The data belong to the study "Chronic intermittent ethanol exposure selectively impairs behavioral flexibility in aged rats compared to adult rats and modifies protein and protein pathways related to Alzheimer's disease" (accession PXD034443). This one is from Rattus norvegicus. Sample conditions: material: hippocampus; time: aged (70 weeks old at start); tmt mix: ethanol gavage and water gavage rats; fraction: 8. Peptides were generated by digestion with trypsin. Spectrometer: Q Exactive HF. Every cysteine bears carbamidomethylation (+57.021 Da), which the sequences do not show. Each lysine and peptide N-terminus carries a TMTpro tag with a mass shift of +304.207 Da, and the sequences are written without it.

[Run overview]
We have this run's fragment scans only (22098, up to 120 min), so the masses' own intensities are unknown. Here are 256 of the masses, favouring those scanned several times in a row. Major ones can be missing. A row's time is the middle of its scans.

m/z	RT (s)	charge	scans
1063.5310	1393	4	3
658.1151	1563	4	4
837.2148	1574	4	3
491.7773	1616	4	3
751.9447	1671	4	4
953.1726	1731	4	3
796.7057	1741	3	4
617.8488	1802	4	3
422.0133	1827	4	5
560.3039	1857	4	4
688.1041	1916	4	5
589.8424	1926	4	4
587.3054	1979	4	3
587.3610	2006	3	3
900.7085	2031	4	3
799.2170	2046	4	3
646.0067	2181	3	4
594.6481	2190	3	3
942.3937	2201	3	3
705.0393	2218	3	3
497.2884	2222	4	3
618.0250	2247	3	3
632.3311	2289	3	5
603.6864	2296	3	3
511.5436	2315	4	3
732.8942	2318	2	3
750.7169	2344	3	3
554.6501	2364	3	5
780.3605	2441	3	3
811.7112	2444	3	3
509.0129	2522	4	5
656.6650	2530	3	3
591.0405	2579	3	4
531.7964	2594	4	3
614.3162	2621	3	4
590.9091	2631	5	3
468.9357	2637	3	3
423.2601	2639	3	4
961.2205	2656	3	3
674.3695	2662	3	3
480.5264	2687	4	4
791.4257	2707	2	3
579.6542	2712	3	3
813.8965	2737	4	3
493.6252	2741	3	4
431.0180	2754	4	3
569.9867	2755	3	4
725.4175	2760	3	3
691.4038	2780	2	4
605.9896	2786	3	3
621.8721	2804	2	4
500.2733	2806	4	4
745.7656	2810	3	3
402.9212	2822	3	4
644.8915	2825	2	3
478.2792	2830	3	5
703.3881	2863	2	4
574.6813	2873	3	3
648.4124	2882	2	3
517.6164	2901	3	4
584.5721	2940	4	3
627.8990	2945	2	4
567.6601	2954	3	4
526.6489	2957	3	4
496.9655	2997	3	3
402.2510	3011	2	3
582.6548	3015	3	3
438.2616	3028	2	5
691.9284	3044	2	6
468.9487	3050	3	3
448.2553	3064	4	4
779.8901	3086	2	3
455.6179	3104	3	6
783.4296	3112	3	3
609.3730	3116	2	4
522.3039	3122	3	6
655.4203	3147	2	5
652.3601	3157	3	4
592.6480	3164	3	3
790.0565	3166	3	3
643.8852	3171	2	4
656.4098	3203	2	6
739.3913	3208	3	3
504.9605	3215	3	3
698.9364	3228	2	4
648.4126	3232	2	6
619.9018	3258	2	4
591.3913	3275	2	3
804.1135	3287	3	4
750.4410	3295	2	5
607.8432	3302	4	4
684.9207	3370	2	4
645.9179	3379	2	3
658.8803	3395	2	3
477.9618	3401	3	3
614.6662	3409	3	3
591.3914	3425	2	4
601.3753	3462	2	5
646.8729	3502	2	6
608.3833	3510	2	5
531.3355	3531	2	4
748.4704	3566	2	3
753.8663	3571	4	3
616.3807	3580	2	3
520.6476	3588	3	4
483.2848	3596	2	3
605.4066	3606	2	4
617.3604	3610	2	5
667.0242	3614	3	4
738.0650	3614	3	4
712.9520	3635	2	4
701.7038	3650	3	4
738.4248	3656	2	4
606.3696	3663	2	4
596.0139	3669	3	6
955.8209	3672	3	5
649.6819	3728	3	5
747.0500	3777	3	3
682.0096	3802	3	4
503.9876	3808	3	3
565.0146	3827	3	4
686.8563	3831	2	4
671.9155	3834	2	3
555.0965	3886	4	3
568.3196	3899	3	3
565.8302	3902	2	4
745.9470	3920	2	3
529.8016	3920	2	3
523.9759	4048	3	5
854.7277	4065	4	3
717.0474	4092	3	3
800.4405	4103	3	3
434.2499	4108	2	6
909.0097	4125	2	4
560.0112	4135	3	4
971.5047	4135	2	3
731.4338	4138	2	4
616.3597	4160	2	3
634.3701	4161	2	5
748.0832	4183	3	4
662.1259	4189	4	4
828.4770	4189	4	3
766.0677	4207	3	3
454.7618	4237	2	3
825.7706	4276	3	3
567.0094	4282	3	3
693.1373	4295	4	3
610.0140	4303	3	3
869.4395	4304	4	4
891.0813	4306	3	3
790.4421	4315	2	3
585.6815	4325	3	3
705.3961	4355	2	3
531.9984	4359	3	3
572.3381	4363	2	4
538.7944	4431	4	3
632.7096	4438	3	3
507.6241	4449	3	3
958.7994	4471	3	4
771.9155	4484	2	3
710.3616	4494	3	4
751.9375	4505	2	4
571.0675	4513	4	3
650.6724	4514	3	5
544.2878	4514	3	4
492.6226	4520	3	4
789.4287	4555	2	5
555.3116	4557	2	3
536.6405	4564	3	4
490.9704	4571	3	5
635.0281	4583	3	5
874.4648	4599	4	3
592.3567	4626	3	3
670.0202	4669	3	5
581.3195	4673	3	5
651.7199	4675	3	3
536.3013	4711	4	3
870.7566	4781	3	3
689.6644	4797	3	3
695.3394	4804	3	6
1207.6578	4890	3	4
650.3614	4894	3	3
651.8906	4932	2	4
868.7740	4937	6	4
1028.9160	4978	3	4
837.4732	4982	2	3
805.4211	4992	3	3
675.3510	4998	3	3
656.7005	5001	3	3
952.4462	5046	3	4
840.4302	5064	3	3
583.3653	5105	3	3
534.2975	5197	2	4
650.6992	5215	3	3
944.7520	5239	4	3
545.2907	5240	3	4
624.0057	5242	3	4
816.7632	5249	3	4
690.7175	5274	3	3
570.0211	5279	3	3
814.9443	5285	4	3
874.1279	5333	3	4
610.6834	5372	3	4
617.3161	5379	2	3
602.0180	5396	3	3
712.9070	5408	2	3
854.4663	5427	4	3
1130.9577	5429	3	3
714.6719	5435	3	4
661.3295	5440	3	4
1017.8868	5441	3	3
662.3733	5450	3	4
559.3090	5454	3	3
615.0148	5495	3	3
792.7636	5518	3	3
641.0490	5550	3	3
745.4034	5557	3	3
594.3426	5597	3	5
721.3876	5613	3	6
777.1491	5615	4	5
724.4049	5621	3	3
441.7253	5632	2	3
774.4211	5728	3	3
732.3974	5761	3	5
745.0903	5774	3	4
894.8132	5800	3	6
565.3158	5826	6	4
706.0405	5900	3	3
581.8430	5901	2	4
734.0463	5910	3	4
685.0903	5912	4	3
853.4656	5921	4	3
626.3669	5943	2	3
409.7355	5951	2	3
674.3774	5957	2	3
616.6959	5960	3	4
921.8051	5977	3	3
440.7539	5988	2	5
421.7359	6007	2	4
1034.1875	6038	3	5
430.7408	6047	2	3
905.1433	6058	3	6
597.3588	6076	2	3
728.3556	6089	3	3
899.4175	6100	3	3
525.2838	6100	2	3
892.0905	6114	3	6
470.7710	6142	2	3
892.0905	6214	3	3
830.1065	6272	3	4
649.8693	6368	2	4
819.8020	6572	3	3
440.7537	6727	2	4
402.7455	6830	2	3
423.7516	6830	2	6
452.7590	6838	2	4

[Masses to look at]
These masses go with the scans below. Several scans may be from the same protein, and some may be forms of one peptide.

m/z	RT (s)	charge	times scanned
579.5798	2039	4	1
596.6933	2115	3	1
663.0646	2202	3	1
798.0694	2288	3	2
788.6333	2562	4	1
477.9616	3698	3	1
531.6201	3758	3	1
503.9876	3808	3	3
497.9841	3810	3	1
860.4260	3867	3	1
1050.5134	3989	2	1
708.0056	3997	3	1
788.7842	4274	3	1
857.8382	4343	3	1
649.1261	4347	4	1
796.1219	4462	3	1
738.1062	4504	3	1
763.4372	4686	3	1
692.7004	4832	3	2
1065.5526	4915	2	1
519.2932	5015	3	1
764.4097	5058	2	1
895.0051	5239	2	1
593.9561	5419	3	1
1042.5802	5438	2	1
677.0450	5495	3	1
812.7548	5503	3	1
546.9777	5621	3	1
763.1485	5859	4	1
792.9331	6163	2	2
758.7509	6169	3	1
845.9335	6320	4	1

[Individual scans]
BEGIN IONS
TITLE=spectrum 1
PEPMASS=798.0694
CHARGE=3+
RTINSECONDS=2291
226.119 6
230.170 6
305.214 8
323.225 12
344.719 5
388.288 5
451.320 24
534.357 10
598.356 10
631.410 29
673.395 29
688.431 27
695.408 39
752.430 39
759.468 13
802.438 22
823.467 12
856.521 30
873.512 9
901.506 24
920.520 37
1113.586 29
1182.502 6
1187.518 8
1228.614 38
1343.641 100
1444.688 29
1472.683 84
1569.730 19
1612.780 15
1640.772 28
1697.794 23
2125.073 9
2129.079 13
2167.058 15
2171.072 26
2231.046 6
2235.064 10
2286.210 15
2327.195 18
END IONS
Proposed sequence: RPDEVPDDDEPAGPM(ox)K 0.99
Source protein: Isoform 1 of Neuroplastin (Nptn, P97546-1) (or a close relative)
Labelled peaks:
* 1343.64 = b9
* 1472.68 = b10
* 752.43 = y4
* 695.41 = y3
* 1228.61 = b8
* 920.52 = y6
* 856.52 = y6-CH4SO
* 1444.69 = a10
* 1113.59 = b7
* 673.40 = b3
* 631.41 = y3-CH4SO
* 1640.77 = b12
* 688.43 = y4-CH4SO
* 901.51 = b5
* 451.32 = y1
* 1697.79 = b13
* 802.44 = b4
* 1569.73 = b11
* 1612.78 = a12
* 759.47 = y5-CH4SO
* 823.47 = y5
* 598.36 = y2
* 534.36 = y2-CH4SO
* 873.51 = a5
* 305.21 = whole tag
* 226.12 = internal PAG

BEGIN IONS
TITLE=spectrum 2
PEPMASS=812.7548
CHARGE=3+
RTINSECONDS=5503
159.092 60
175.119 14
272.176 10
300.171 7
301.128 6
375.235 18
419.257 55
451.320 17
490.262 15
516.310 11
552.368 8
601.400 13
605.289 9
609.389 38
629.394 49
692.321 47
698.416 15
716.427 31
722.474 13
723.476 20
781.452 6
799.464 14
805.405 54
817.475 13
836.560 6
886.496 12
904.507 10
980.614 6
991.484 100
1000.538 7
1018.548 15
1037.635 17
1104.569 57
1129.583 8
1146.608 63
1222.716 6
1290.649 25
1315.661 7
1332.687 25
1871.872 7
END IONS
Proposed sequence: NPLSTSNQWLWISDDTVR 0.99
Source protein: Ubiquitin carboxyl-terminal hydrolase 30 (Usp30, D3ZPG5)
Labelled peaks:
* 991.48 = y8
* 1146.61 = b8
* 159.09 = imm(W)
* 1104.57 = y9
* 419.26 = b1
* 805.41 = y7
* 629.39 = b3
* 692.32 = y6
* 716.43 = b4
* 1290.65 = y10
* 1332.69 = b9
* 375.24 = y3
* 1018.55 = b7
* 698.42 = b4-H2O
* 490.26 = y4
* 799.46 = b5-H2O
* 175.12 = y1
* 601.40 = a3
* 817.48 = b5
* 886.50 = b6-H2O
* 516.31 = b2
* 904.51 = b6
* 272.18 = internal WL-CO
* 605.29 = y5
* 1129.58 = b8-NH3
* 1315.66 = b9-NH3
* 1000.54 = b7-H2O
* 300.17 = internal WL

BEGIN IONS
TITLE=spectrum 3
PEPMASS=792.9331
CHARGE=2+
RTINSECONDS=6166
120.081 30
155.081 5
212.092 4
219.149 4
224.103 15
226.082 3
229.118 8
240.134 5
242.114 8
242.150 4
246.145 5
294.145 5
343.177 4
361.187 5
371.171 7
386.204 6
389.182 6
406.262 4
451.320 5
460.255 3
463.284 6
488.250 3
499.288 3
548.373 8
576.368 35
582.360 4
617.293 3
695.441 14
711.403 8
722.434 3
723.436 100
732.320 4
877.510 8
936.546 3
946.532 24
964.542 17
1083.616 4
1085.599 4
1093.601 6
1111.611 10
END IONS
Proposed sequence: TGLFPGSFVENI 0.99
Source protein: E3 ubiquitin-protein ligase SH3RF1 (Sh3rf1, Q71F54)
Labelled peaks:
* 723.44 = b4
* 576.37 = b3
* 120.08 = imm(F)
* 946.53 = b7-H2O
* 964.54 = b7
* 224.10 = internal PGS-H2O
* 695.44 = a4
* 1111.61 = b8
* 877.51 = b6
* 548.37 = a3
* 229.12 = y2-NH3
* 242.11 = internal PGS
* 1093.60 = b8-H2O
* 389.18 = internal FPGS
* 463.28 = b2
* 246.15 = y2
* 155.08 = internal PG
* 1083.62 = a8
* 406.26 = b1
* 617.29 = internal PGSFVE
* 936.55 = a7
* 488.25 = internal PGSFV

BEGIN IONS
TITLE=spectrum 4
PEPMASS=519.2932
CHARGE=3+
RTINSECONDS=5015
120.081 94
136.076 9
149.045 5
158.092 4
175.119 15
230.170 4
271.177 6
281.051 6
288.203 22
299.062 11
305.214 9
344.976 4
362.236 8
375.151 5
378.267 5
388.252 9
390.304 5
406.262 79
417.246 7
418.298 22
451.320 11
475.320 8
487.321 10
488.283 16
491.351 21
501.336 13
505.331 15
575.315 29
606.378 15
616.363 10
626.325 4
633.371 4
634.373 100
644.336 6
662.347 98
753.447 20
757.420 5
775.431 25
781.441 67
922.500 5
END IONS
Proposed sequence: LSEFLSSAEIR 0.99
Source protein: ATP-binding cassette sub-family C member 8 (Abcc8, Q09429)
Labelled peaks:
* 634.37 = b3
* 662.35 = y6
* 120.08 = imm(F)
* 781.44 = b4
* 575.32 = y5
* 775.43 = y7
* 288.20 = y2
* 418.30 = b1
* 753.45 = a4
* 488.28 = y4
* 606.38 = a3
* 505.33 = b2
* 175.12 = y1
* 616.36 = b3-H2O
* 487.32 = b2-H2O
* 305.21 = whole tag
* 417.25 = y3
* 644.34 = y6-H2O
* 271.18 = y2-NH3
* 390.30 = a1
* 922.50 = y8
* 757.42 = y7-H2O
* 375.15 = internal SSAE
* 158.09 = y1-NH3

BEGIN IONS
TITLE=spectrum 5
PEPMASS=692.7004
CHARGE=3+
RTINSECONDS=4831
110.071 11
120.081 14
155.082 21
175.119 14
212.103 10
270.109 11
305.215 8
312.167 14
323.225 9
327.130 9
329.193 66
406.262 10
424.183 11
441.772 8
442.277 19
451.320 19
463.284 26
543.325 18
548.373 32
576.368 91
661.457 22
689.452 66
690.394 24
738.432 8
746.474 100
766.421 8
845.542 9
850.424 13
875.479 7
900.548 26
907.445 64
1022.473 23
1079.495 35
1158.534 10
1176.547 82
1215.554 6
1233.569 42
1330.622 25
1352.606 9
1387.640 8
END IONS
Proposed sequence: TGLLGPGPGDGCFTLPGR 0.99
Source protein: Splicing regulator ARVCF (Arvcf, B4F7F3)
Labelled peaks:
* 746.47 = b5
* 576.37 = b3
* 1176.55 = y11
* 329.19 = y3
* 689.45 = b4
* 907.45 = y8
* 1233.57 = y12
* 1079.50 = y10
* 548.37 = a3
* 463.28 = b2
* 900.55 = b7
* 1330.62 = y13
* 690.39 = y6
* 1022.47 = y9
* 661.46 = a4
* 155.08 = internal GP
* 442.28 = y4
* 543.33 = y5
* 175.12 = y1
* 312.17 = y3-NH3
* 120.08 = imm(F)
* 850.42 = y7
* 270.11 = internal PGD
* 424.18 = internal PGPGD
* 212.10 = internal GPG
* 1158.53 = y11-H2O
* 406.26 = b1
* 327.13 = internal GPGD
* 1387.64 = y14
* 305.22 = whole tag
* 1215.55 = y12-H2O

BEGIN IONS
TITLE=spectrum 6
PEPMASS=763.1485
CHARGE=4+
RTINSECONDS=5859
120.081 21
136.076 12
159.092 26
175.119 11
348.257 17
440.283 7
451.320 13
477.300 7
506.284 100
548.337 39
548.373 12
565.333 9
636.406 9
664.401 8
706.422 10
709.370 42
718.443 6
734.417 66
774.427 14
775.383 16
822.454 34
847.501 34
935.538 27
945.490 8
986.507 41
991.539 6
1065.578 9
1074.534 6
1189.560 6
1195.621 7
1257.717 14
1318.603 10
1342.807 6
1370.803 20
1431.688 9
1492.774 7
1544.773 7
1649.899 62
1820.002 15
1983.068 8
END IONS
Proposed sequence: TAAWLLTMNAQLLEDEGLGPDPPHR 0.99
Source protein: Disabled homolog 2-interacting protein (Dab2ip, Q6P730)
Labelled peaks:
* 506.28 = y4
* 734.42 = b4
* 548.34 = b3
* 847.50 = b5
* 159.09 = imm(W)
* 775.38 = y7
* 175.12 = y1
* 706.42 = a4
* 1318.60 = y12
* 1431.69 = y13
* 945.49 = y9
* 477.30 = b2
* 1544.77 = y14
* 1189.56 = y11
* 1074.53 = y10

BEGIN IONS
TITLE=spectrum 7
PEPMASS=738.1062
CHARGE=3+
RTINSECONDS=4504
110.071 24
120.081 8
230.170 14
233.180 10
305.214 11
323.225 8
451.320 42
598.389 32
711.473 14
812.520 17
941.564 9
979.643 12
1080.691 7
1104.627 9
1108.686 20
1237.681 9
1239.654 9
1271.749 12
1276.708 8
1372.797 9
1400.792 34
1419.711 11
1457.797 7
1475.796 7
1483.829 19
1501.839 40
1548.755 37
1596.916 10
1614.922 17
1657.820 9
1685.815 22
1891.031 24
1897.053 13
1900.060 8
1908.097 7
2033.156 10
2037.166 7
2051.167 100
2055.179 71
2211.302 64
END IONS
Proposed sequence: KLEEYETLFK 0.99
Source protein: Disabled homolog 2-interacting protein (Dab2ip, Q6P730)
Labelled peaks:
* 451.32 = y1
* 1501.84 = b7
* 1400.79 = b6
* 598.39 = y2
* 1108.69 = b4
* 1483.83 = b7-H2O
* 812.52 = y4
* 1614.92 = b8
* 711.47 = y3
* 979.64 = b3
* 1271.75 = b5
* 305.21 = whole tag
* 1596.92 = b8-H2O
* 1372.80 = a6
* 941.56 = y5
* 1104.63 = y6
* 120.08 = imm(F)
* 1475.80 = y9
* 1457.80 = y9-H2O
* 1080.69 = a4

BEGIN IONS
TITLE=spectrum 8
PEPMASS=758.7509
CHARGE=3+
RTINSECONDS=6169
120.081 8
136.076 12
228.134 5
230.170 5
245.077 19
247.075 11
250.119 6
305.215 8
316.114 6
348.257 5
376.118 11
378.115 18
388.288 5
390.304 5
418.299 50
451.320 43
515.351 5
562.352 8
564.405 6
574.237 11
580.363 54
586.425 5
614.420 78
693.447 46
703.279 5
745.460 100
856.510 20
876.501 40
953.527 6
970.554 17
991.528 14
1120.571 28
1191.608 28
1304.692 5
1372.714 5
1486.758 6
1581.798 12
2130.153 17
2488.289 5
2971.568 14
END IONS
Proposed sequence: LPVMMDEALNYLEK 0.99
Source protein: Dolichyl-phosphate beta-glucosyltransferase (Alg5, A6JVD5)
Labelled peaks:
* 745.46 = b4
* 614.42 = b3
* 580.36 = y2
* 418.30 = b1
* 693.45 = y3
* 451.32 = y1
* 876.50 = b5
* 1120.57 = b7
* 1191.61 = b8
* 856.51 = y4
* 245.08 = internal DE
* 378.12 = internal MMD
* 970.55 = y5
* 991.53 = b6
* 136.08 = imm(Y)
* 1581.80 = b11
* 376.12 = internal MDE
* 247.08 = internal MD
* 574.24 = internal PVMMD
* 562.35 = y2-H2O
* 305.22 = whole tag
* 953.53 = y5-NH3
* 316.11 = internal DEA
* 390.30 = a1
* 228.13 = internal LN
* 1304.69 = b9
* 586.43 = a3
* 515.35 = b2
* 703.28 = internal PVMMDE

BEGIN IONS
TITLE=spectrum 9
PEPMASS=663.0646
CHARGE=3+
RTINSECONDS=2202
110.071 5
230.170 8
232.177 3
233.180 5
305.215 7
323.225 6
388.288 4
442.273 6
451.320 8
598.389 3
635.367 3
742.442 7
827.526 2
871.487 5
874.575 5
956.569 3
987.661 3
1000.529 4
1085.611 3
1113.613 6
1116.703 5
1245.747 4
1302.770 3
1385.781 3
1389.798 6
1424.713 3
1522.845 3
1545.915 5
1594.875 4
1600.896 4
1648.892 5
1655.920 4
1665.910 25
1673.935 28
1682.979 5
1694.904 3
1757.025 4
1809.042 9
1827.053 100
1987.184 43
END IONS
Proposed sequence: HKLEEGSFK 0.99
Source protein: Transcription elongation factor A protein-like 1 (Tceal1, Q5PPP3)
Labelled peaks:
* 1987.18 = precursor
* 451.32 = y1
* 742.44 = y4
* 305.22 = whole tag
* 442.27 = b1
* 1113.61 = y7
* 1389.80 = b7
* 1116.70 = b4
* 110.07 = imm(H)
* 874.58 = b2
* 871.49 = y5
* 1545.92 = y8
* 1245.75 = b5
* 1000.53 = y6
* 987.66 = b3
* 1302.77 = b6
* 598.39 = y2

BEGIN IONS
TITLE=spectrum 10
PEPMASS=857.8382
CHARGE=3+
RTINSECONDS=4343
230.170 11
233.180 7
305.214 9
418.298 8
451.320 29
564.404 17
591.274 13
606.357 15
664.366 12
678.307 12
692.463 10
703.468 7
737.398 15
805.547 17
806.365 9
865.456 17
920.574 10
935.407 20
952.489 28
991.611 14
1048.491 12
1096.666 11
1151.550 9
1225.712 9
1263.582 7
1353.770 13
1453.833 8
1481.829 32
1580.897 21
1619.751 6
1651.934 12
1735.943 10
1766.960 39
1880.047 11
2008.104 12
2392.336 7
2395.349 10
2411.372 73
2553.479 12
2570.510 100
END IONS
Proposed sequence: LMDKEQQVADLQLK 0.99
Source protein: Early endosome antigen 1 (Eea1, A0A8I6AIN6)
Labelled peaks:
* 1766.96 = b10
* 1481.83 = b7
* 451.32 = y1
* 1580.90 = b8
* 564.40 = y2
* 805.55 = y4
* 991.61 = y6
* 1353.77 = b6
* 664.37 = b3
* 1651.93 = b9
* 2008.10 = b12
* 1096.67 = b4
* 1880.05 = b11
* 692.46 = y3
* 920.57 = y5
* 305.21 = whole tag
* 1225.71 = b5
* 418.30 = b1
* 1453.83 = a7

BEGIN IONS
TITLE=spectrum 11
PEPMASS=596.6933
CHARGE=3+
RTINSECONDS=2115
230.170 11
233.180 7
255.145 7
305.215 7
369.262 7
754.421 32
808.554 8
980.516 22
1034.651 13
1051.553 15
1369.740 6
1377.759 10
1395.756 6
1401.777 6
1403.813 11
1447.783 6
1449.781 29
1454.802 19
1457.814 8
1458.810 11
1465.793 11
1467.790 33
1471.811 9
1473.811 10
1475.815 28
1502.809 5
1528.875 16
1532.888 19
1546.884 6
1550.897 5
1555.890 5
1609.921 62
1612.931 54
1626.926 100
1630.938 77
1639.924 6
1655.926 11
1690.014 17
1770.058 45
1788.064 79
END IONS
Proposed sequence: KAPEPSQGLPR 0.90
Source protein: ATP-binding cassette sub-family C member 8 (Abcc8, Q09429)
Labelled peaks:
* 1788.06 = precursor
* 754.42 = y7
* 980.52 = y9
* 1051.55 = y10
* 1034.65 = b4
* 1403.81 = b8
* 808.55 = b2
* 255.15 = y2-NH3
* 369.26 = b1^2
* 305.22 = whole tag

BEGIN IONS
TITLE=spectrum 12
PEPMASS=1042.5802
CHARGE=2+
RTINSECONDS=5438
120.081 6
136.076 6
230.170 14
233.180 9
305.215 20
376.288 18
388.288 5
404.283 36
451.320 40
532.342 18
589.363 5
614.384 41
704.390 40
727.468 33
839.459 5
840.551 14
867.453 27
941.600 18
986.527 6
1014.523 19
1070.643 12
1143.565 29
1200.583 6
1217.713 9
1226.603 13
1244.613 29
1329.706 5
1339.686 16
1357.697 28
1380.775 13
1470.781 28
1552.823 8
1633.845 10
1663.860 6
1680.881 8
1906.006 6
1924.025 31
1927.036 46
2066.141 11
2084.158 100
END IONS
Proposed sequence: VQGDYFETLLYK 0.99
Source protein: Fam91a1 protein (Fam91a1, B2RYP3)
Labelled peaks:
* 2084.16 = precursor
* 614.38 = y2
* 451.32 = y1
* 704.39 = b4
* 404.28 = b1
* 727.47 = y3
* 1143.57 = b7
* 1244.61 = b8
* 1470.78 = b10
* 1357.70 = b9
* 867.45 = b5
* 305.22 = whole tag
* 1014.52 = b6
* 941.60 = y5
* 532.34 = b2
* 376.29 = a1
* 1339.69 = b9-H2O
* 840.55 = y4
* 1380.78 = y8
* 1226.60 = b8-H2O
* 1070.64 = y6
* 1633.85 = b11
* 1217.71 = y7
* 1552.82 = y10
* 1680.88 = y11
* 120.08 = imm(F)
* 986.53 = a6
* 136.08 = imm(Y)
* 1663.86 = y11-NH3
* 589.36 = b3
* 1329.71 = a9
* 839.46 = a5

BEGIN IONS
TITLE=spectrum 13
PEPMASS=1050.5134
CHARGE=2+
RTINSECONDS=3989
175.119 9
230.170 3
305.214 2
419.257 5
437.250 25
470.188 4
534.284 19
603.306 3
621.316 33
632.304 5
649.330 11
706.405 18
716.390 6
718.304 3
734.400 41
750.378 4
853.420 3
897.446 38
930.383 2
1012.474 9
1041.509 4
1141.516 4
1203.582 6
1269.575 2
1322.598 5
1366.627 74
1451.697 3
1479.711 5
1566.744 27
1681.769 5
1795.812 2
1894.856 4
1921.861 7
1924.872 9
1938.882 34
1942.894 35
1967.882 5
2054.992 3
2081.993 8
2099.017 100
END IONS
Proposed sequence: NDSIPQEDFTPDVYR 0.99
Source protein: 1-phosphatidylinositol 4,5-bisphosphate phosphodiesterase beta-1 (Plcb1, P10687)
Labelled peaks:
* 1366.63 = y11
* 734.40 = b4
* 897.45 = y7
* 621.32 = b3
* 1566.74 = y13
* 437.25 = y3
* 534.28 = b2
* 706.41 = a4
* 649.33 = y5
* 1012.47 = y8
* 175.12 = y1
* 1203.58 = b8
* 716.39 = b4-H2O
* 1479.71 = y12
* 632.30 = y5-NH3
* 419.26 = b1
* 1681.77 = y14
* 1041.51 = precursor-H2O^2
* 750.38 = y6
* 1141.52 = y9
* 470.19 = internal PQED
* 1451.70 = b10
* 603.31 = b3-H2O
* 718.30 = internal PQEDFT
* 1269.58 = y10
* 305.21 = whole tag

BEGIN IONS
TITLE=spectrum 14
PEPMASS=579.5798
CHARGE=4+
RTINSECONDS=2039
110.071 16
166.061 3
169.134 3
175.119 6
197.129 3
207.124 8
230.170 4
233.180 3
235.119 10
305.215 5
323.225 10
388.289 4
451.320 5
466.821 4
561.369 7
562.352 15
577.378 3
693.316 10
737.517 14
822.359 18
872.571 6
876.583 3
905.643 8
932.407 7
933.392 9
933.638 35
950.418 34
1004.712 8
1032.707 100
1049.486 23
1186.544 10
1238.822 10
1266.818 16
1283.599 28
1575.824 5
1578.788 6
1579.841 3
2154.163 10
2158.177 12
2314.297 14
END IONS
Proposed sequence: KPVVPHVQEDSSTQR 0.99
Source protein: Receptor tyrosine-protein kinase erbB-4 (Erbb4, Q62956)
Labelled peaks:
* 1032.71 = b4
* 933.64 = b3
* 950.42 = y8
* 1283.60 = y11
* 1049.49 = y9
* 822.36 = y7
* 1266.82 = b6
* 110.07 = imm(H)
* 737.52 = b1
* 1186.54 = y10
* 235.12 = internal PH
* 693.32 = y6
* 1238.82 = a6
* 933.39 = y8-NH3
* 207.12 = internal PH-CO
* 1004.71 = a4
* 905.64 = a3
* 932.41 = y8-H2O
* 175.12 = y1
* 1578.79 = y14
* 305.22 = whole tag
* 197.13 = internal PV
* 169.13 = internal PV-CO

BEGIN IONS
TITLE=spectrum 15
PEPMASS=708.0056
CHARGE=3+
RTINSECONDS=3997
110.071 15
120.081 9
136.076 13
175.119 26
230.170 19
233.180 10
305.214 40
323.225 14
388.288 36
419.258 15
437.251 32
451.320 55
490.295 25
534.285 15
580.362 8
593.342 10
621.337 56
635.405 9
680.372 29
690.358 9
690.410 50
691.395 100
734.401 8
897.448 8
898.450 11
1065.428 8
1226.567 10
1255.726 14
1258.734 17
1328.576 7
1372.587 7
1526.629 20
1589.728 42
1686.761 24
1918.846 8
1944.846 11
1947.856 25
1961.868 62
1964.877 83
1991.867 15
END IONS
Proposed sequence: NDSIPQEDFTPDVYR, carrying a sodium ion in place of a proton (+21.982 Da) at an undetermined site 0.40
Source protein: 1-phosphatidylinositol 4,5-bisphosphate phosphodiesterase beta-1 (Plcb1, P10687), if the peptide is right
Labelled peaks:
* 305.21 = whole tag
* 437.25 = y3
* 175.12 = y1
* 419.26 = b1
* 534.29 = b2
* 136.08 = imm(Y)
* 120.08 = imm(F)
* 734.40 = b4
* 897.45 = y7

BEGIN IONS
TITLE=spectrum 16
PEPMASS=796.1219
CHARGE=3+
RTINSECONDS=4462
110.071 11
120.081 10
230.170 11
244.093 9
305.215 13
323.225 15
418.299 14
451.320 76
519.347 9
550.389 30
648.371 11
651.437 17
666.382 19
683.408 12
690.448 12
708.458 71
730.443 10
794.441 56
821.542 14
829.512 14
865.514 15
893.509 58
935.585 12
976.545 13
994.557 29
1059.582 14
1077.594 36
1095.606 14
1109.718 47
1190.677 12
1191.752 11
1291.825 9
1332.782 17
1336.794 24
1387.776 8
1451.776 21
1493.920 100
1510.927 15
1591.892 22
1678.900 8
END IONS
Proposed sequence: LTM(ox)QVTTLNENLGTVK 0.99
Source protein: Early endosome antigen 1 (Eea1, A0A8I6AIN6)
Labelled peaks:
* 451.32 = y1
* 708.46 = y4
* 893.51 = b5
* 794.44 = b4
* 1077.59 = b7-H2O
* 550.39 = y2
* 994.56 = b6
* 1451.78 = b10
* 666.38 = b3
* 651.44 = y3
* 865.51 = a5
* 1095.61 = b7
* 829.51 = b5-CH4SO
* 821.54 = y5
* 418.30 = b1
* 305.22 = whole tag
* 976.55 = b6-H2O
* 1190.68 = b8-H2O
* 690.45 = y4-H2O
* 935.59 = y6
* 648.37 = b3-H2O
* 730.44 = b4-CH4SO
* 519.35 = b2
* 244.09 = internal NE
* 1678.90 = b12
* 1387.78 = b10-CH4SO

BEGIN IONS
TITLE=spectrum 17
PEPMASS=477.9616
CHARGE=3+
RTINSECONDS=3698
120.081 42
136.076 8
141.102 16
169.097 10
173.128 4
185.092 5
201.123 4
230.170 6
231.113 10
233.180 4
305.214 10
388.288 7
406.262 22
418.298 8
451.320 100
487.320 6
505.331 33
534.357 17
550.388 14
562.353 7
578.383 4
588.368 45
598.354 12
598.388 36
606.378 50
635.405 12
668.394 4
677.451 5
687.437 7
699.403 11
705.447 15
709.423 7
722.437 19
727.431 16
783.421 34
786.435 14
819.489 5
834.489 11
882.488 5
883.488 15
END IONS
Proposed sequence: TVTVEFK 0.99
Source protein: SEC24 homolog C, COPII coat complex component (Sec24c, A0A0G2K626)
Labelled peaks:
* 451.32 = y1
* 606.38 = b3
* 588.37 = b3-H2O
* 120.08 = imm(F)
* 598.39 = y2
* 505.33 = b2
* 406.26 = b1
* 727.43 = y3
* 705.45 = b4
* 834.49 = b5
* 305.21 = whole tag
* 687.44 = b4-H2O
* 709.42 = y3-H2O
* 487.32 = b2-H2O
* 677.45 = a4
* 201.12 = internal VT
* 173.13 = internal VT-CO
* 578.38 = a3

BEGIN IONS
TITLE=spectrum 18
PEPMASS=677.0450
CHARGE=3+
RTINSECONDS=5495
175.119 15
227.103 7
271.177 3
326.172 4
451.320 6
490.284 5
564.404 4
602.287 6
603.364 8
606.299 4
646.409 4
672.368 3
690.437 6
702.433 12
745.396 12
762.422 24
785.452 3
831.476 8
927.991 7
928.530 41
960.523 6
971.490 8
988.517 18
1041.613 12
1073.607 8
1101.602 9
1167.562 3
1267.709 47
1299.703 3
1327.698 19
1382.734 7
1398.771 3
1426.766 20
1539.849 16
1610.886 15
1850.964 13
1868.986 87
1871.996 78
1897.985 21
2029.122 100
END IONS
Proposed sequence: WRDPELPEVLAMLR 0.99
Source protein: Splicing regulator ARVCF (Arvcf, B4F7F3)
Labelled peaks:
* 2029.12 = precursor
* 1267.71 = y11
* 928.53 = y8
* 762.42 = b3
* 1426.77 = b9
* 1327.70 = b8
* 988.52 = b5
* 1539.85 = b10
* 1610.89 = b11
* 175.12 = y1
* 702.43 = y6
* 745.40 = b3-NH3
* 1041.61 = y9
* 1101.60 = b6
* 831.48 = y7
* 1073.61 = a6
* 603.36 = y5
* 971.49 = b5-NH3
* 227.10 = internal PE
* 1382.73 = y12
* 960.52 = a5
* 490.28 = y4
* 326.17 = internal PEV
* 1299.70 = a8
* 1398.77 = a9
* 271.18 = y2-NH3

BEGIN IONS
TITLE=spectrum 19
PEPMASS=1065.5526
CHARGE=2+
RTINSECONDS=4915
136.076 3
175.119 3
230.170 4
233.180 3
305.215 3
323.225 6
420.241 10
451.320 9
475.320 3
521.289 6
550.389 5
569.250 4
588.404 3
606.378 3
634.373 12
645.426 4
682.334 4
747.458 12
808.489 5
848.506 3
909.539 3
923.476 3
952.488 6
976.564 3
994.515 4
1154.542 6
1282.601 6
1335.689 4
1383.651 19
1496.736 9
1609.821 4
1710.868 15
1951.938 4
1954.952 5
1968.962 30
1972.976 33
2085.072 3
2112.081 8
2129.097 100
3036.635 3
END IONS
Proposed sequence: DTLITQCAQILACYR 0.99
Source protein: SEC24 homolog C, COPII coat complex component (Sec24c, A0A0G2K626)
Labelled peaks:
* 1383.65 = y11
* 1710.87 = y14
* 634.37 = b3
* 747.46 = b4
* 420.24 = b1
* 1496.74 = y12
* 1282.60 = y10
* 1154.54 = y9
* 521.29 = b2
* 682.33 = y5
* 1609.82 = y13
* 1335.69 = b9
* 569.25 = y4
* 994.52 = y8
* 848.51 = b5
* 305.22 = whole tag
* 175.12 = y1
* 976.56 = b6
* 606.38 = a3
* 923.48 = y7
* 136.08 = imm(Y)

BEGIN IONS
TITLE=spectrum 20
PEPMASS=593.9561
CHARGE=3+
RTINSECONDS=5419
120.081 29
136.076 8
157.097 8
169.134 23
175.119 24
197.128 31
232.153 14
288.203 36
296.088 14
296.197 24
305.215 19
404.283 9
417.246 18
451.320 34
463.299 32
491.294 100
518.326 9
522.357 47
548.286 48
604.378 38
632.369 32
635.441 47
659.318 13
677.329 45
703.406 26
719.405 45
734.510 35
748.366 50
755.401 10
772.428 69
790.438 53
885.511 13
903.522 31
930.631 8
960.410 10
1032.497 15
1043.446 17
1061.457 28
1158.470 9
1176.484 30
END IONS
Proposed sequence: WLDESD(-h2o)AEMELR 0.35; or WLDES(-h2o)DAEMELR 0.30; or WLDE(-h2o)SDAEMELR 0.25
Localization is not certain.
Source protein: Very-long-chain (3R)-3-hydroxyacyl-CoA dehydratase (Hacd3, A6J5D7)
Labelled peaks for the first candidate:
* 491.29 = b1
* 748.37 = y6
* 548.29 = y4
* 719.41 = b3
* 677.33 = y5
* 604.38 = b2
* 288.20 = y2
* 463.30 = a1
* 1176.48 = y10
* 1061.46 = y9
* 175.12 = y1
* 305.22 = whole tag
* 417.25 = y3
* 1043.45 = y9-H2O
* 1032.50 = b6
* 659.32 = y5-H2O
* 1158.47 = y10-H2O

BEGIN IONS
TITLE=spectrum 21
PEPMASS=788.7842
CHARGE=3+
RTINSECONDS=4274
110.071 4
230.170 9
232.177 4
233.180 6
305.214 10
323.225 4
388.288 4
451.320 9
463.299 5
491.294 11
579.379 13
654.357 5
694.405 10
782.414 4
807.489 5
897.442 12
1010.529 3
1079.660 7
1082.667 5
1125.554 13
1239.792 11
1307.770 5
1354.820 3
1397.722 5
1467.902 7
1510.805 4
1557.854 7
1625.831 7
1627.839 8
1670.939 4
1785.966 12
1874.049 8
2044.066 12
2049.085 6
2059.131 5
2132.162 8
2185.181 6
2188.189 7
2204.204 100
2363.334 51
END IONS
Proposed sequence: WYQDLDKIDQK 0.99
Source protein: Pcyox1l protein (Pcyox1l, B5DEI0)
Labelled peaks:
* 1125.55 = b6
* 579.38 = y2
* 1785.97 = b9
* 897.44 = b4
* 491.29 = b1
* 1239.79 = y5
* 305.21 = whole tag
* 694.41 = y3
* 451.32 = y1
* 1874.05 = y10
* 1557.85 = b7
* 1467.90 = y7
* 807.49 = y4
* 654.36 = b2
* 463.30 = a1
* 1670.94 = b8
* 782.41 = b3
* 1010.53 = b5
* 1354.82 = y6

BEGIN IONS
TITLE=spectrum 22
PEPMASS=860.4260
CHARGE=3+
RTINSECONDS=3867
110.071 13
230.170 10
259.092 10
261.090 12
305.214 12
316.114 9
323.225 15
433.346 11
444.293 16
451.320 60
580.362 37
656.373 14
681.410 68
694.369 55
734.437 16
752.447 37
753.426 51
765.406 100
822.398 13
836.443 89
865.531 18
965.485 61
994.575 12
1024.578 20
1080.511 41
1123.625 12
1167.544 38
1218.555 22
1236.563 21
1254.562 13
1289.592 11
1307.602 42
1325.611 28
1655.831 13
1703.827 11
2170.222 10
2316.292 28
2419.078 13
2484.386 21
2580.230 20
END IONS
Proposed sequence: SSSGAAAEDSSAMEELATEK 0.99
Source protein: Sodium/hydrogen exchanger (Slc9a7, A0ABK0LXD6)
Labelled peaks:
* 765.41 = b6
* 836.44 = b7
* 681.41 = y3
* 965.49 = b8
* 451.32 = y1
* 694.37 = b5
* 1307.60 = b12-H2O
* 1080.51 = b9
* 1167.54 = b10
* 752.45 = y4
* 580.36 = y2
* 1325.61 = b12
* 1236.56 = b11-H2O
* 865.53 = y5
* 734.44 = y4-H2O
* 305.21 = whole tag
* 261.09 = internal ME
* 994.58 = y6
* 1123.63 = y7
* 259.09 = internal EE
* 316.11 = internal AED

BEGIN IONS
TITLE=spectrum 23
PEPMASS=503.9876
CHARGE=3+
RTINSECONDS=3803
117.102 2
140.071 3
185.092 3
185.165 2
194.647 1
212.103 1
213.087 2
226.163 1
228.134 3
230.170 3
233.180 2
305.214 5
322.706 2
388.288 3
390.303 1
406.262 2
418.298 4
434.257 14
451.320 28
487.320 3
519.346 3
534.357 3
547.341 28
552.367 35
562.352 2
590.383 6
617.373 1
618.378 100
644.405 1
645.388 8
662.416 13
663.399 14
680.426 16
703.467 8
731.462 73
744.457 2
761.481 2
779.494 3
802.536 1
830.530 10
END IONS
Proposed sequence: ELALVQTK 0.99
Source protein: HECT-type E3 ubiquitin transferase (Nedd4l, A0A8I6AIV5)
Labelled peaks:
* 618.38 = b3
* 731.46 = b4
* 552.37 = y2
* 547.34 = b2
* 451.32 = y1
* 680.43 = y3
* 434.26 = b1
* 663.40 = y3-NH3
* 662.42 = y3-H2O
* 830.53 = b5
* 703.47 = a4
* 590.38 = a3
* 305.21 = whole tag
* 534.36 = y2-H2O
* 779.49 = y4
* 228.13 = internal VQ
* 519.35 = a2
* 406.26 = a1
* 761.48 = y4-H2O
* 802.54 = a5
* 226.16 = y1^2

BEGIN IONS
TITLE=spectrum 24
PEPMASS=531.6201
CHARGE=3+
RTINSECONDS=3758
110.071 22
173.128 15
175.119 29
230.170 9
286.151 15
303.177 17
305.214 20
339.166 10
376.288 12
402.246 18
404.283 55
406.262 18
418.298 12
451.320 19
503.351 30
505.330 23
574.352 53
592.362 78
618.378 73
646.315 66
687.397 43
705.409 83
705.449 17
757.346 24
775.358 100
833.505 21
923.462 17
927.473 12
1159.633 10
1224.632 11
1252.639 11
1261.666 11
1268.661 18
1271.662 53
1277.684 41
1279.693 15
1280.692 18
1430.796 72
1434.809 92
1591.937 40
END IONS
Proposed sequence: VVDSIEDEVQR 0.99
Source protein: Phenylalanine--tRNA ligase alpha subunit (Farsa, Q505J8)
Labelled peaks:
* 775.36 = y6
* 705.41 = b4
* 618.38 = b3
* 646.32 = y5
* 404.28 = b1
* 687.40 = b4-H2O
* 503.35 = b2
* 175.12 = y1
* 757.35 = y6-H2O
* 305.21 = whole tag
* 402.25 = y3
* 303.18 = y2
* 286.15 = y2-NH3
* 376.29 = a1

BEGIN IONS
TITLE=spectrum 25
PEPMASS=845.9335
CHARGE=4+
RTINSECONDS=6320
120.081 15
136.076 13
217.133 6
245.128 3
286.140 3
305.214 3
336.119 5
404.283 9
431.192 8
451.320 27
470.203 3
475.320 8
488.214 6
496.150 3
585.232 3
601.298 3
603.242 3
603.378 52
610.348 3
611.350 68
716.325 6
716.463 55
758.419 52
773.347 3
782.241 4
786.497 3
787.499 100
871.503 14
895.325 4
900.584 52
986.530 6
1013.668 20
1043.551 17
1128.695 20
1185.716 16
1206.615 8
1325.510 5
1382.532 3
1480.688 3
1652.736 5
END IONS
Proposed sequence: VAQLALLDGPFADLGDGGCYGDLFCK 0.99
Source protein: Calcium-activated potassium channel subunit alpha-1 (Kcnma1, Q62976)
Labelled peaks:
* 787.50 = b5
* 611.35 = y2
* 716.46 = b4
* 603.38 = b3
* 900.58 = b6
* 758.42 = y3
* 451.32 = y1
* 1128.70 = b8
* 1013.67 = b7
* 1043.55 = y6
* 1185.72 = b9
* 120.08 = imm(F)
* 871.50 = y4
* 136.08 = imm(Y)
* 404.28 = b1
* 431.19 = internal PFAD
* 1206.62 = y7
* 475.32 = b2
* 986.53 = y5
* 217.13 = internal PF-CO
* 1652.74 = y12
* 336.12 = internal YGD
* 1480.69 = y10
* 305.21 = whole tag
* 286.14 = internal LDG
* 245.13 = internal PF
* 496.15 = internal CYGD
* 601.30 = internal PFADLG

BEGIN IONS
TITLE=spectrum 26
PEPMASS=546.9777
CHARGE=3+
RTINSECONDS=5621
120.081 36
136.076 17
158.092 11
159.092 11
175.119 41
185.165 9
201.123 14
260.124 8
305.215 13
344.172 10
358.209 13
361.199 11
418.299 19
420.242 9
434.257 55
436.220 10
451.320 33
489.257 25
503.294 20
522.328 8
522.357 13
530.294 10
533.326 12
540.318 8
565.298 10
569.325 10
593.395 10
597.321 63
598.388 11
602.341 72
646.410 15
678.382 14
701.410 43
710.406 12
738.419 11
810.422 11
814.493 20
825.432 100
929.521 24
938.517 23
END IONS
Proposed sequence: EYIDLVIQWR 0.99
Source protein: HECT-type E3 ubiquitin transferase (Nedd4l, A0A8I6AIV5)
Labelled peaks:
* 825.43 = b4
* 602.34 = y4
* 597.32 = b2
* 434.26 = b1
* 701.41 = y5
* 175.12 = y1
* 489.26 = y3
* 929.52 = y7
* 938.52 = b5
* 814.49 = y6
* 136.08 = imm(Y)
* 305.22 = whole tag
* 710.41 = b3
* 158.09 = y1-NH3
* 159.09 = imm(W)
* 361.20 = y2
* 569.33 = a2
* 344.17 = y2-NH3

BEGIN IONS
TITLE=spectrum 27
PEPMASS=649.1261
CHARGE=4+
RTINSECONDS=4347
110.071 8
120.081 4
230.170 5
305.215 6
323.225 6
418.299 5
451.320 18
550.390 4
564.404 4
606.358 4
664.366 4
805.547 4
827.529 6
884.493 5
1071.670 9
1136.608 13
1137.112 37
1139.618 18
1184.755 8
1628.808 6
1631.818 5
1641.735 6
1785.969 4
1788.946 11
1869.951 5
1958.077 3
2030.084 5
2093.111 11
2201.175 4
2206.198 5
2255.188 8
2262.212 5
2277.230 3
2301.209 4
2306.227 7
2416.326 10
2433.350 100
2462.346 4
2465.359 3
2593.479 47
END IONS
Proposed sequence: LMDKEQQVADLQLK plus a sodium ion in place of a proton (+21.982 Da), site not determined 0.40
Source protein: Early endosome antigen 1 (Eea1, A0A8I6AIN6), if the peptide is right
Labelled peaks:
* 2593.48 = precursor
* 451.32 = y1
* 1788.95 = b10
* 305.22 = whole tag
* 2030.08 = b12
* 418.30 = b1
* 805.55 = y4
* 564.40 = y2
* 664.37 = b3

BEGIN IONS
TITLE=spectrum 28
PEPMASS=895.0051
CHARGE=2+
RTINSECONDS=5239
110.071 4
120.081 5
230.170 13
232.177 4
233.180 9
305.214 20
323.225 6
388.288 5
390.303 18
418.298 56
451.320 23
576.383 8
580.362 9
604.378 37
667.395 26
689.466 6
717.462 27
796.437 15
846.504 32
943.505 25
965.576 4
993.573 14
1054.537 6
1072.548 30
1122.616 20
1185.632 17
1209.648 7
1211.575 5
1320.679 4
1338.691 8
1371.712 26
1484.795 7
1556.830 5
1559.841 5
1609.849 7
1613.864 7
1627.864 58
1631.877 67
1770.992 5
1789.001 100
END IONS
Proposed sequence: LWIEFESEK 0.99
Source protein: HECT-type E3 ubiquitin transferase (Nedd4l, A0A8I6AIV5)
Labelled peaks:
* 1789.00 = precursor
* 418.30 = b1
* 604.38 = b2
* 846.50 = b4
* 1072.55 = y6
* 717.46 = b3
* 667.40 = y3
* 1371.71 = y8
* 943.51 = y5
* 451.32 = y1
* 1122.62 = b6
* 305.21 = whole tag
* 390.30 = a1
* 1185.63 = y7
* 796.44 = y4
* 993.57 = b5
* 580.36 = y2
* 1338.69 = b8
* 576.38 = a2
* 1209.65 = b7
* 1054.54 = y6-H2O
* 689.47 = a3
* 120.08 = imm(F)
* 965.58 = a5
* 1320.68 = b8-H2O

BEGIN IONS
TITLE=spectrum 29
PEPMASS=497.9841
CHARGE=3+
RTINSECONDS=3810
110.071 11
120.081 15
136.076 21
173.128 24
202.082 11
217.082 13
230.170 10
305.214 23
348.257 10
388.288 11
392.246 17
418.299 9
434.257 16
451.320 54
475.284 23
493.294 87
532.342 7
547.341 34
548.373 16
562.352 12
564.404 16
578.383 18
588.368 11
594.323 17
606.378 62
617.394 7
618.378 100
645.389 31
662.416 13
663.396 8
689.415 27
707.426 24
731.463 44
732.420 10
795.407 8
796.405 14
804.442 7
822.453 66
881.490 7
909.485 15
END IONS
Against scan 23, this peptide measures about 18.01 Da lighter. Shared peaks include scan 23's b1, b2, b3, b4 and y1. Moved by the same mass: that scan's y3 to 662.42.
Proposed sequence: ELALVQT(-h2o)K 0.85
Source protein: HECT-type E3 ubiquitin transferase (Nedd4l, A0A8I6AIV5)
Labelled peaks:
* 618.38 = b3
* 451.32 = y1
* 731.46 = b4
* 547.34 = b2
* 645.39 = y3-NH3
* 305.21 = whole tag
* 434.26 = b1
* 662.42 = y3

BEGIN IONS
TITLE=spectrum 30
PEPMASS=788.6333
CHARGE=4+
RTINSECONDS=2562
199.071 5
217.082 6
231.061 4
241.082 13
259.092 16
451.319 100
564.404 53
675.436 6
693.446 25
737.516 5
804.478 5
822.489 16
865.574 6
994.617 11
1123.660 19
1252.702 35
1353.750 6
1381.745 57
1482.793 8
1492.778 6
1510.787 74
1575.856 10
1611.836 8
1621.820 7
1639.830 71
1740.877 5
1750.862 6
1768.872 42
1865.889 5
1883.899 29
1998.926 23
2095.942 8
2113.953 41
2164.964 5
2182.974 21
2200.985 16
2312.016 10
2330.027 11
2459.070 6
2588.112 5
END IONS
Proposed sequence: KGAEEEEEEEDDDSEEEIK 0.99
Source protein: Dematin actin binding protein (Dmtn, A0A8I6AT61)
Labelled peaks:
* 451.32 = y1
* 1510.79 = b8
* 1639.83 = b9
* 1381.75 = b7
* 564.40 = y2
* 1768.87 = b10
* 2113.95 = b13
* 1252.70 = b6
* 1883.90 = b11
* 693.45 = y3
* 1998.93 = b12
* 2182.97 = b14-H2O
* 1123.66 = b5
* 259.09 = internal EE
* 822.49 = y4
* 2200.99 = b14
* 241.08 = internal EE-H2O
* 994.62 = b4
* 2330.03 = b15
* 2312.02 = b15-H2O
* 2095.94 = b13-H2O
* 1611.84 = a9
* 1482.79 = a8
* 1621.82 = b9-H2O
* 217.08 = internal SE
* 1492.78 = b8-H2O
* 2459.07 = b16
* 1353.75 = a7
* 1750.86 = b10-H2O
* 865.57 = b3
* 675.44 = y3-H2O
* 737.52 = b1
* 1740.88 = a10
* 804.48 = y4-H2O
* 199.07 = internal SE-H2O
* 1865.89 = b11-H2O
* 2588.11 = b17
* 231.06 = internal DD

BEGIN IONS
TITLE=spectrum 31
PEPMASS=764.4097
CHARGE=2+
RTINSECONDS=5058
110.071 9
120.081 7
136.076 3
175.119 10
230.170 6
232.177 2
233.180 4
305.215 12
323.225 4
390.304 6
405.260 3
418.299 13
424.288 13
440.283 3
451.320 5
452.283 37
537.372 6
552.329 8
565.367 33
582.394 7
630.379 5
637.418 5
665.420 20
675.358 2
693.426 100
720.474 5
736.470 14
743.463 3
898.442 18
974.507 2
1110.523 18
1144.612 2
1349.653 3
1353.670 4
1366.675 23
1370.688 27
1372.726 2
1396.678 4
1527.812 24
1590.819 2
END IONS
Proposed sequence: LPDIFQGYDR 0.90
Source protein: Fam91a1 protein (Fam91a1, B2RYP3)
Labelled peaks:
* 1527.81 = precursor
* 1110.52 = y9
* 898.44 = y7
* 418.30 = b1
* 305.22 = whole tag
* 175.12 = y1
* 120.08 = imm(F)
* 390.30 = a1
* 630.38 = b3
* 136.08 = imm(Y)
* 743.46 = b4

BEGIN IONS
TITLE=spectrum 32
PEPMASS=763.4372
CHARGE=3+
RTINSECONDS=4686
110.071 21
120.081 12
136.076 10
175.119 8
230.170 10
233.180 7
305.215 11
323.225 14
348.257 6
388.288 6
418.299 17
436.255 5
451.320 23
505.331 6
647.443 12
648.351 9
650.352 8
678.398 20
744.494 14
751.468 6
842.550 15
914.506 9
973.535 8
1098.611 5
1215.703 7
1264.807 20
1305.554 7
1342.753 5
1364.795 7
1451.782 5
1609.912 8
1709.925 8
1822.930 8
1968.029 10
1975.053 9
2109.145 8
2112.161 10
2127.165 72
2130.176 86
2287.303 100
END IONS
Proposed sequence: SLSSPTVTLSAPLEGAK and a sodium ion in place of a proton (+21.982 Da), position not fixed by the fragments 0.40
Source protein: HECT-type E3 ubiquitin transferase (Nedd4l, A0A8I6AIV5), if the peptide is right
Labelled peaks:
* 451.32 = y1
* 305.22 = whole tag
* 1609.91 = y13
* 1709.93 = b14
* 505.33 = b2
* 1098.61 = y8

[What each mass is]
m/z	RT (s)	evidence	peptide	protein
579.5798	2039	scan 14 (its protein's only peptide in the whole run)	KPVVPHVQEDSSTQR	Erbb4 (rests on one peptide)
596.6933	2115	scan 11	KAPEPSQGLPR	Abcc8
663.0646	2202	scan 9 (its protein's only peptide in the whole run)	HKLEEGSFK	Tceal1 (rests on one peptide)
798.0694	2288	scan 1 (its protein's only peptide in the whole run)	RPDEVPDDDEPAGPM(ox)K	Nptn (or a close relative) (rests on one peptide)
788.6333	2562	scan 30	KGAEEEEEEEDDDSEEEIK	Dmtn
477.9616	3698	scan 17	TVTVEFK	Sec24c
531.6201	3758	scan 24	VVDSIEDEVQR	Farsa
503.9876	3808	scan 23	ELALVQTK	Nedd4l
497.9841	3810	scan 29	ELALVQT(-h2o)K	Nedd4l
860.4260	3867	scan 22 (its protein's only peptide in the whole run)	SSSGAAAEDSSAMEELATEK	Slc9a7 (rests on one peptide)
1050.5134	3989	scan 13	NDSIPQEDFTPDVYR	Plcb1
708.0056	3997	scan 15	NDSIPQEDFTPDVYR with a sodium ion in place of a proton (+21.982 Da) (unlocalised) (only a guess)	Plcb1, if the peptide is right
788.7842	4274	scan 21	WYQDLDKIDQK	Pcyox1l
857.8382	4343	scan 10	LMDKEQQVADLQLK	Eea1
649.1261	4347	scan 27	LMDKEQQVADLQLK plus a sodium ion in place of a proton (+21.982 Da), site not determined (only a guess)	Eea1, if the peptide is right
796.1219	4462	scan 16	LTM(ox)QVTTLNENLGTVK	Eea1
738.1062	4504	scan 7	KLEEYETLFK	Dab2ip
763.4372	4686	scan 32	SLSSPTVTLSAPLEGAK with a sodium ion in place of a proton (+21.982 Da); the site is not settled (only a guess)	Nedd4l, if the peptide is right
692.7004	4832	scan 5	TGLLGPGPGDGCFTLPGR	Arvcf
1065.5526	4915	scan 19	DTLITQCAQILACYR	Sec24c
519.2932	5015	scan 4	LSEFLSSAEIR	Abcc8
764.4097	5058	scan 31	LPDIFQGYDR	Fam91a1
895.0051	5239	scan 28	LWIEFESEK	Nedd4l
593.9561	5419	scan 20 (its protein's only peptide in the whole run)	WLDESD(-h2o)AEMELR (site uncertain)	Hacd3 (rests on one peptide)
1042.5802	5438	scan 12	VQGDYFETLLYK	Fam91a1
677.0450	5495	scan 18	WRDPELPEVLAMLR	Arvcf
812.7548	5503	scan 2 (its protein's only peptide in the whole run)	NPLSTSNQWLWISDDTVR	Usp30 (rests on one peptide)
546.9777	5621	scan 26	EYIDLVIQWR	Nedd4l
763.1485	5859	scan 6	TAAWLLTMNAQLLEDEGLGPDPPHR	Dab2ip
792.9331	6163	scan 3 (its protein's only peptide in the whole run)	TGLFPGSFVENI	Sh3rf1 (rests on one peptide)
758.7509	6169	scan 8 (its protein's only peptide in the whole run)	LPVMMDEALNYLEK	Alg5 (rests on one peptide)
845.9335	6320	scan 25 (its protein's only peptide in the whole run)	VAQLALLDGPFADLGDGGCYGDLFCK	Kcnma1 (rests on one peptide)

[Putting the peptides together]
- Scans 4 and 11: 2 peptides of ATP-binding cassette sub-family C member 8 (Abcc8, Q09429). These scans cover residues 610-620 and 948-958 of its 1582 residues.
- Scans 5 and 18: 2 peptides of Splicing regulator ARVCF (Arvcf, B4F7F3). These scans cover residues 216-233 and 356-369 of its 973 residues.
- Scans 6 and 7: 2 peptides of Disabled homolog 2-interacting protein (Dab2ip, Q6P730). These scans cover residues 809-833 and 862-871 of its 996 residues.
- Scans 10 and 16: 2 peptides of Early endosome antigen 1 (Eea1, A0A8I6AIN6). These scans cover residues 595-608 and 1386-1401 of its 1558 residues. Scan 27 may belong here too.
- Scans 12 and 31: 2 peptides of Fam91a1 protein (Fam91a1, B2RYP3). These scans cover residues 246-257 and 560-569 of its 838 residues.
- Scans 17 and 19: 2 peptides of SEC24 homolog C, COPII coat complex component (Sec24c, A0A0G2K626). These scans cover residues 812-818 and 893-907 of its 1118 residues.
- Scans 23, 26, 28 and 29: 3 peptides of HECT-type E3 ubiquitin transferase (Nedd4l, A0A8I6AIV5). These scans cover residues 74-81, 646-654 and 804-813 of its 973 residues. Scan 32 may belong here too.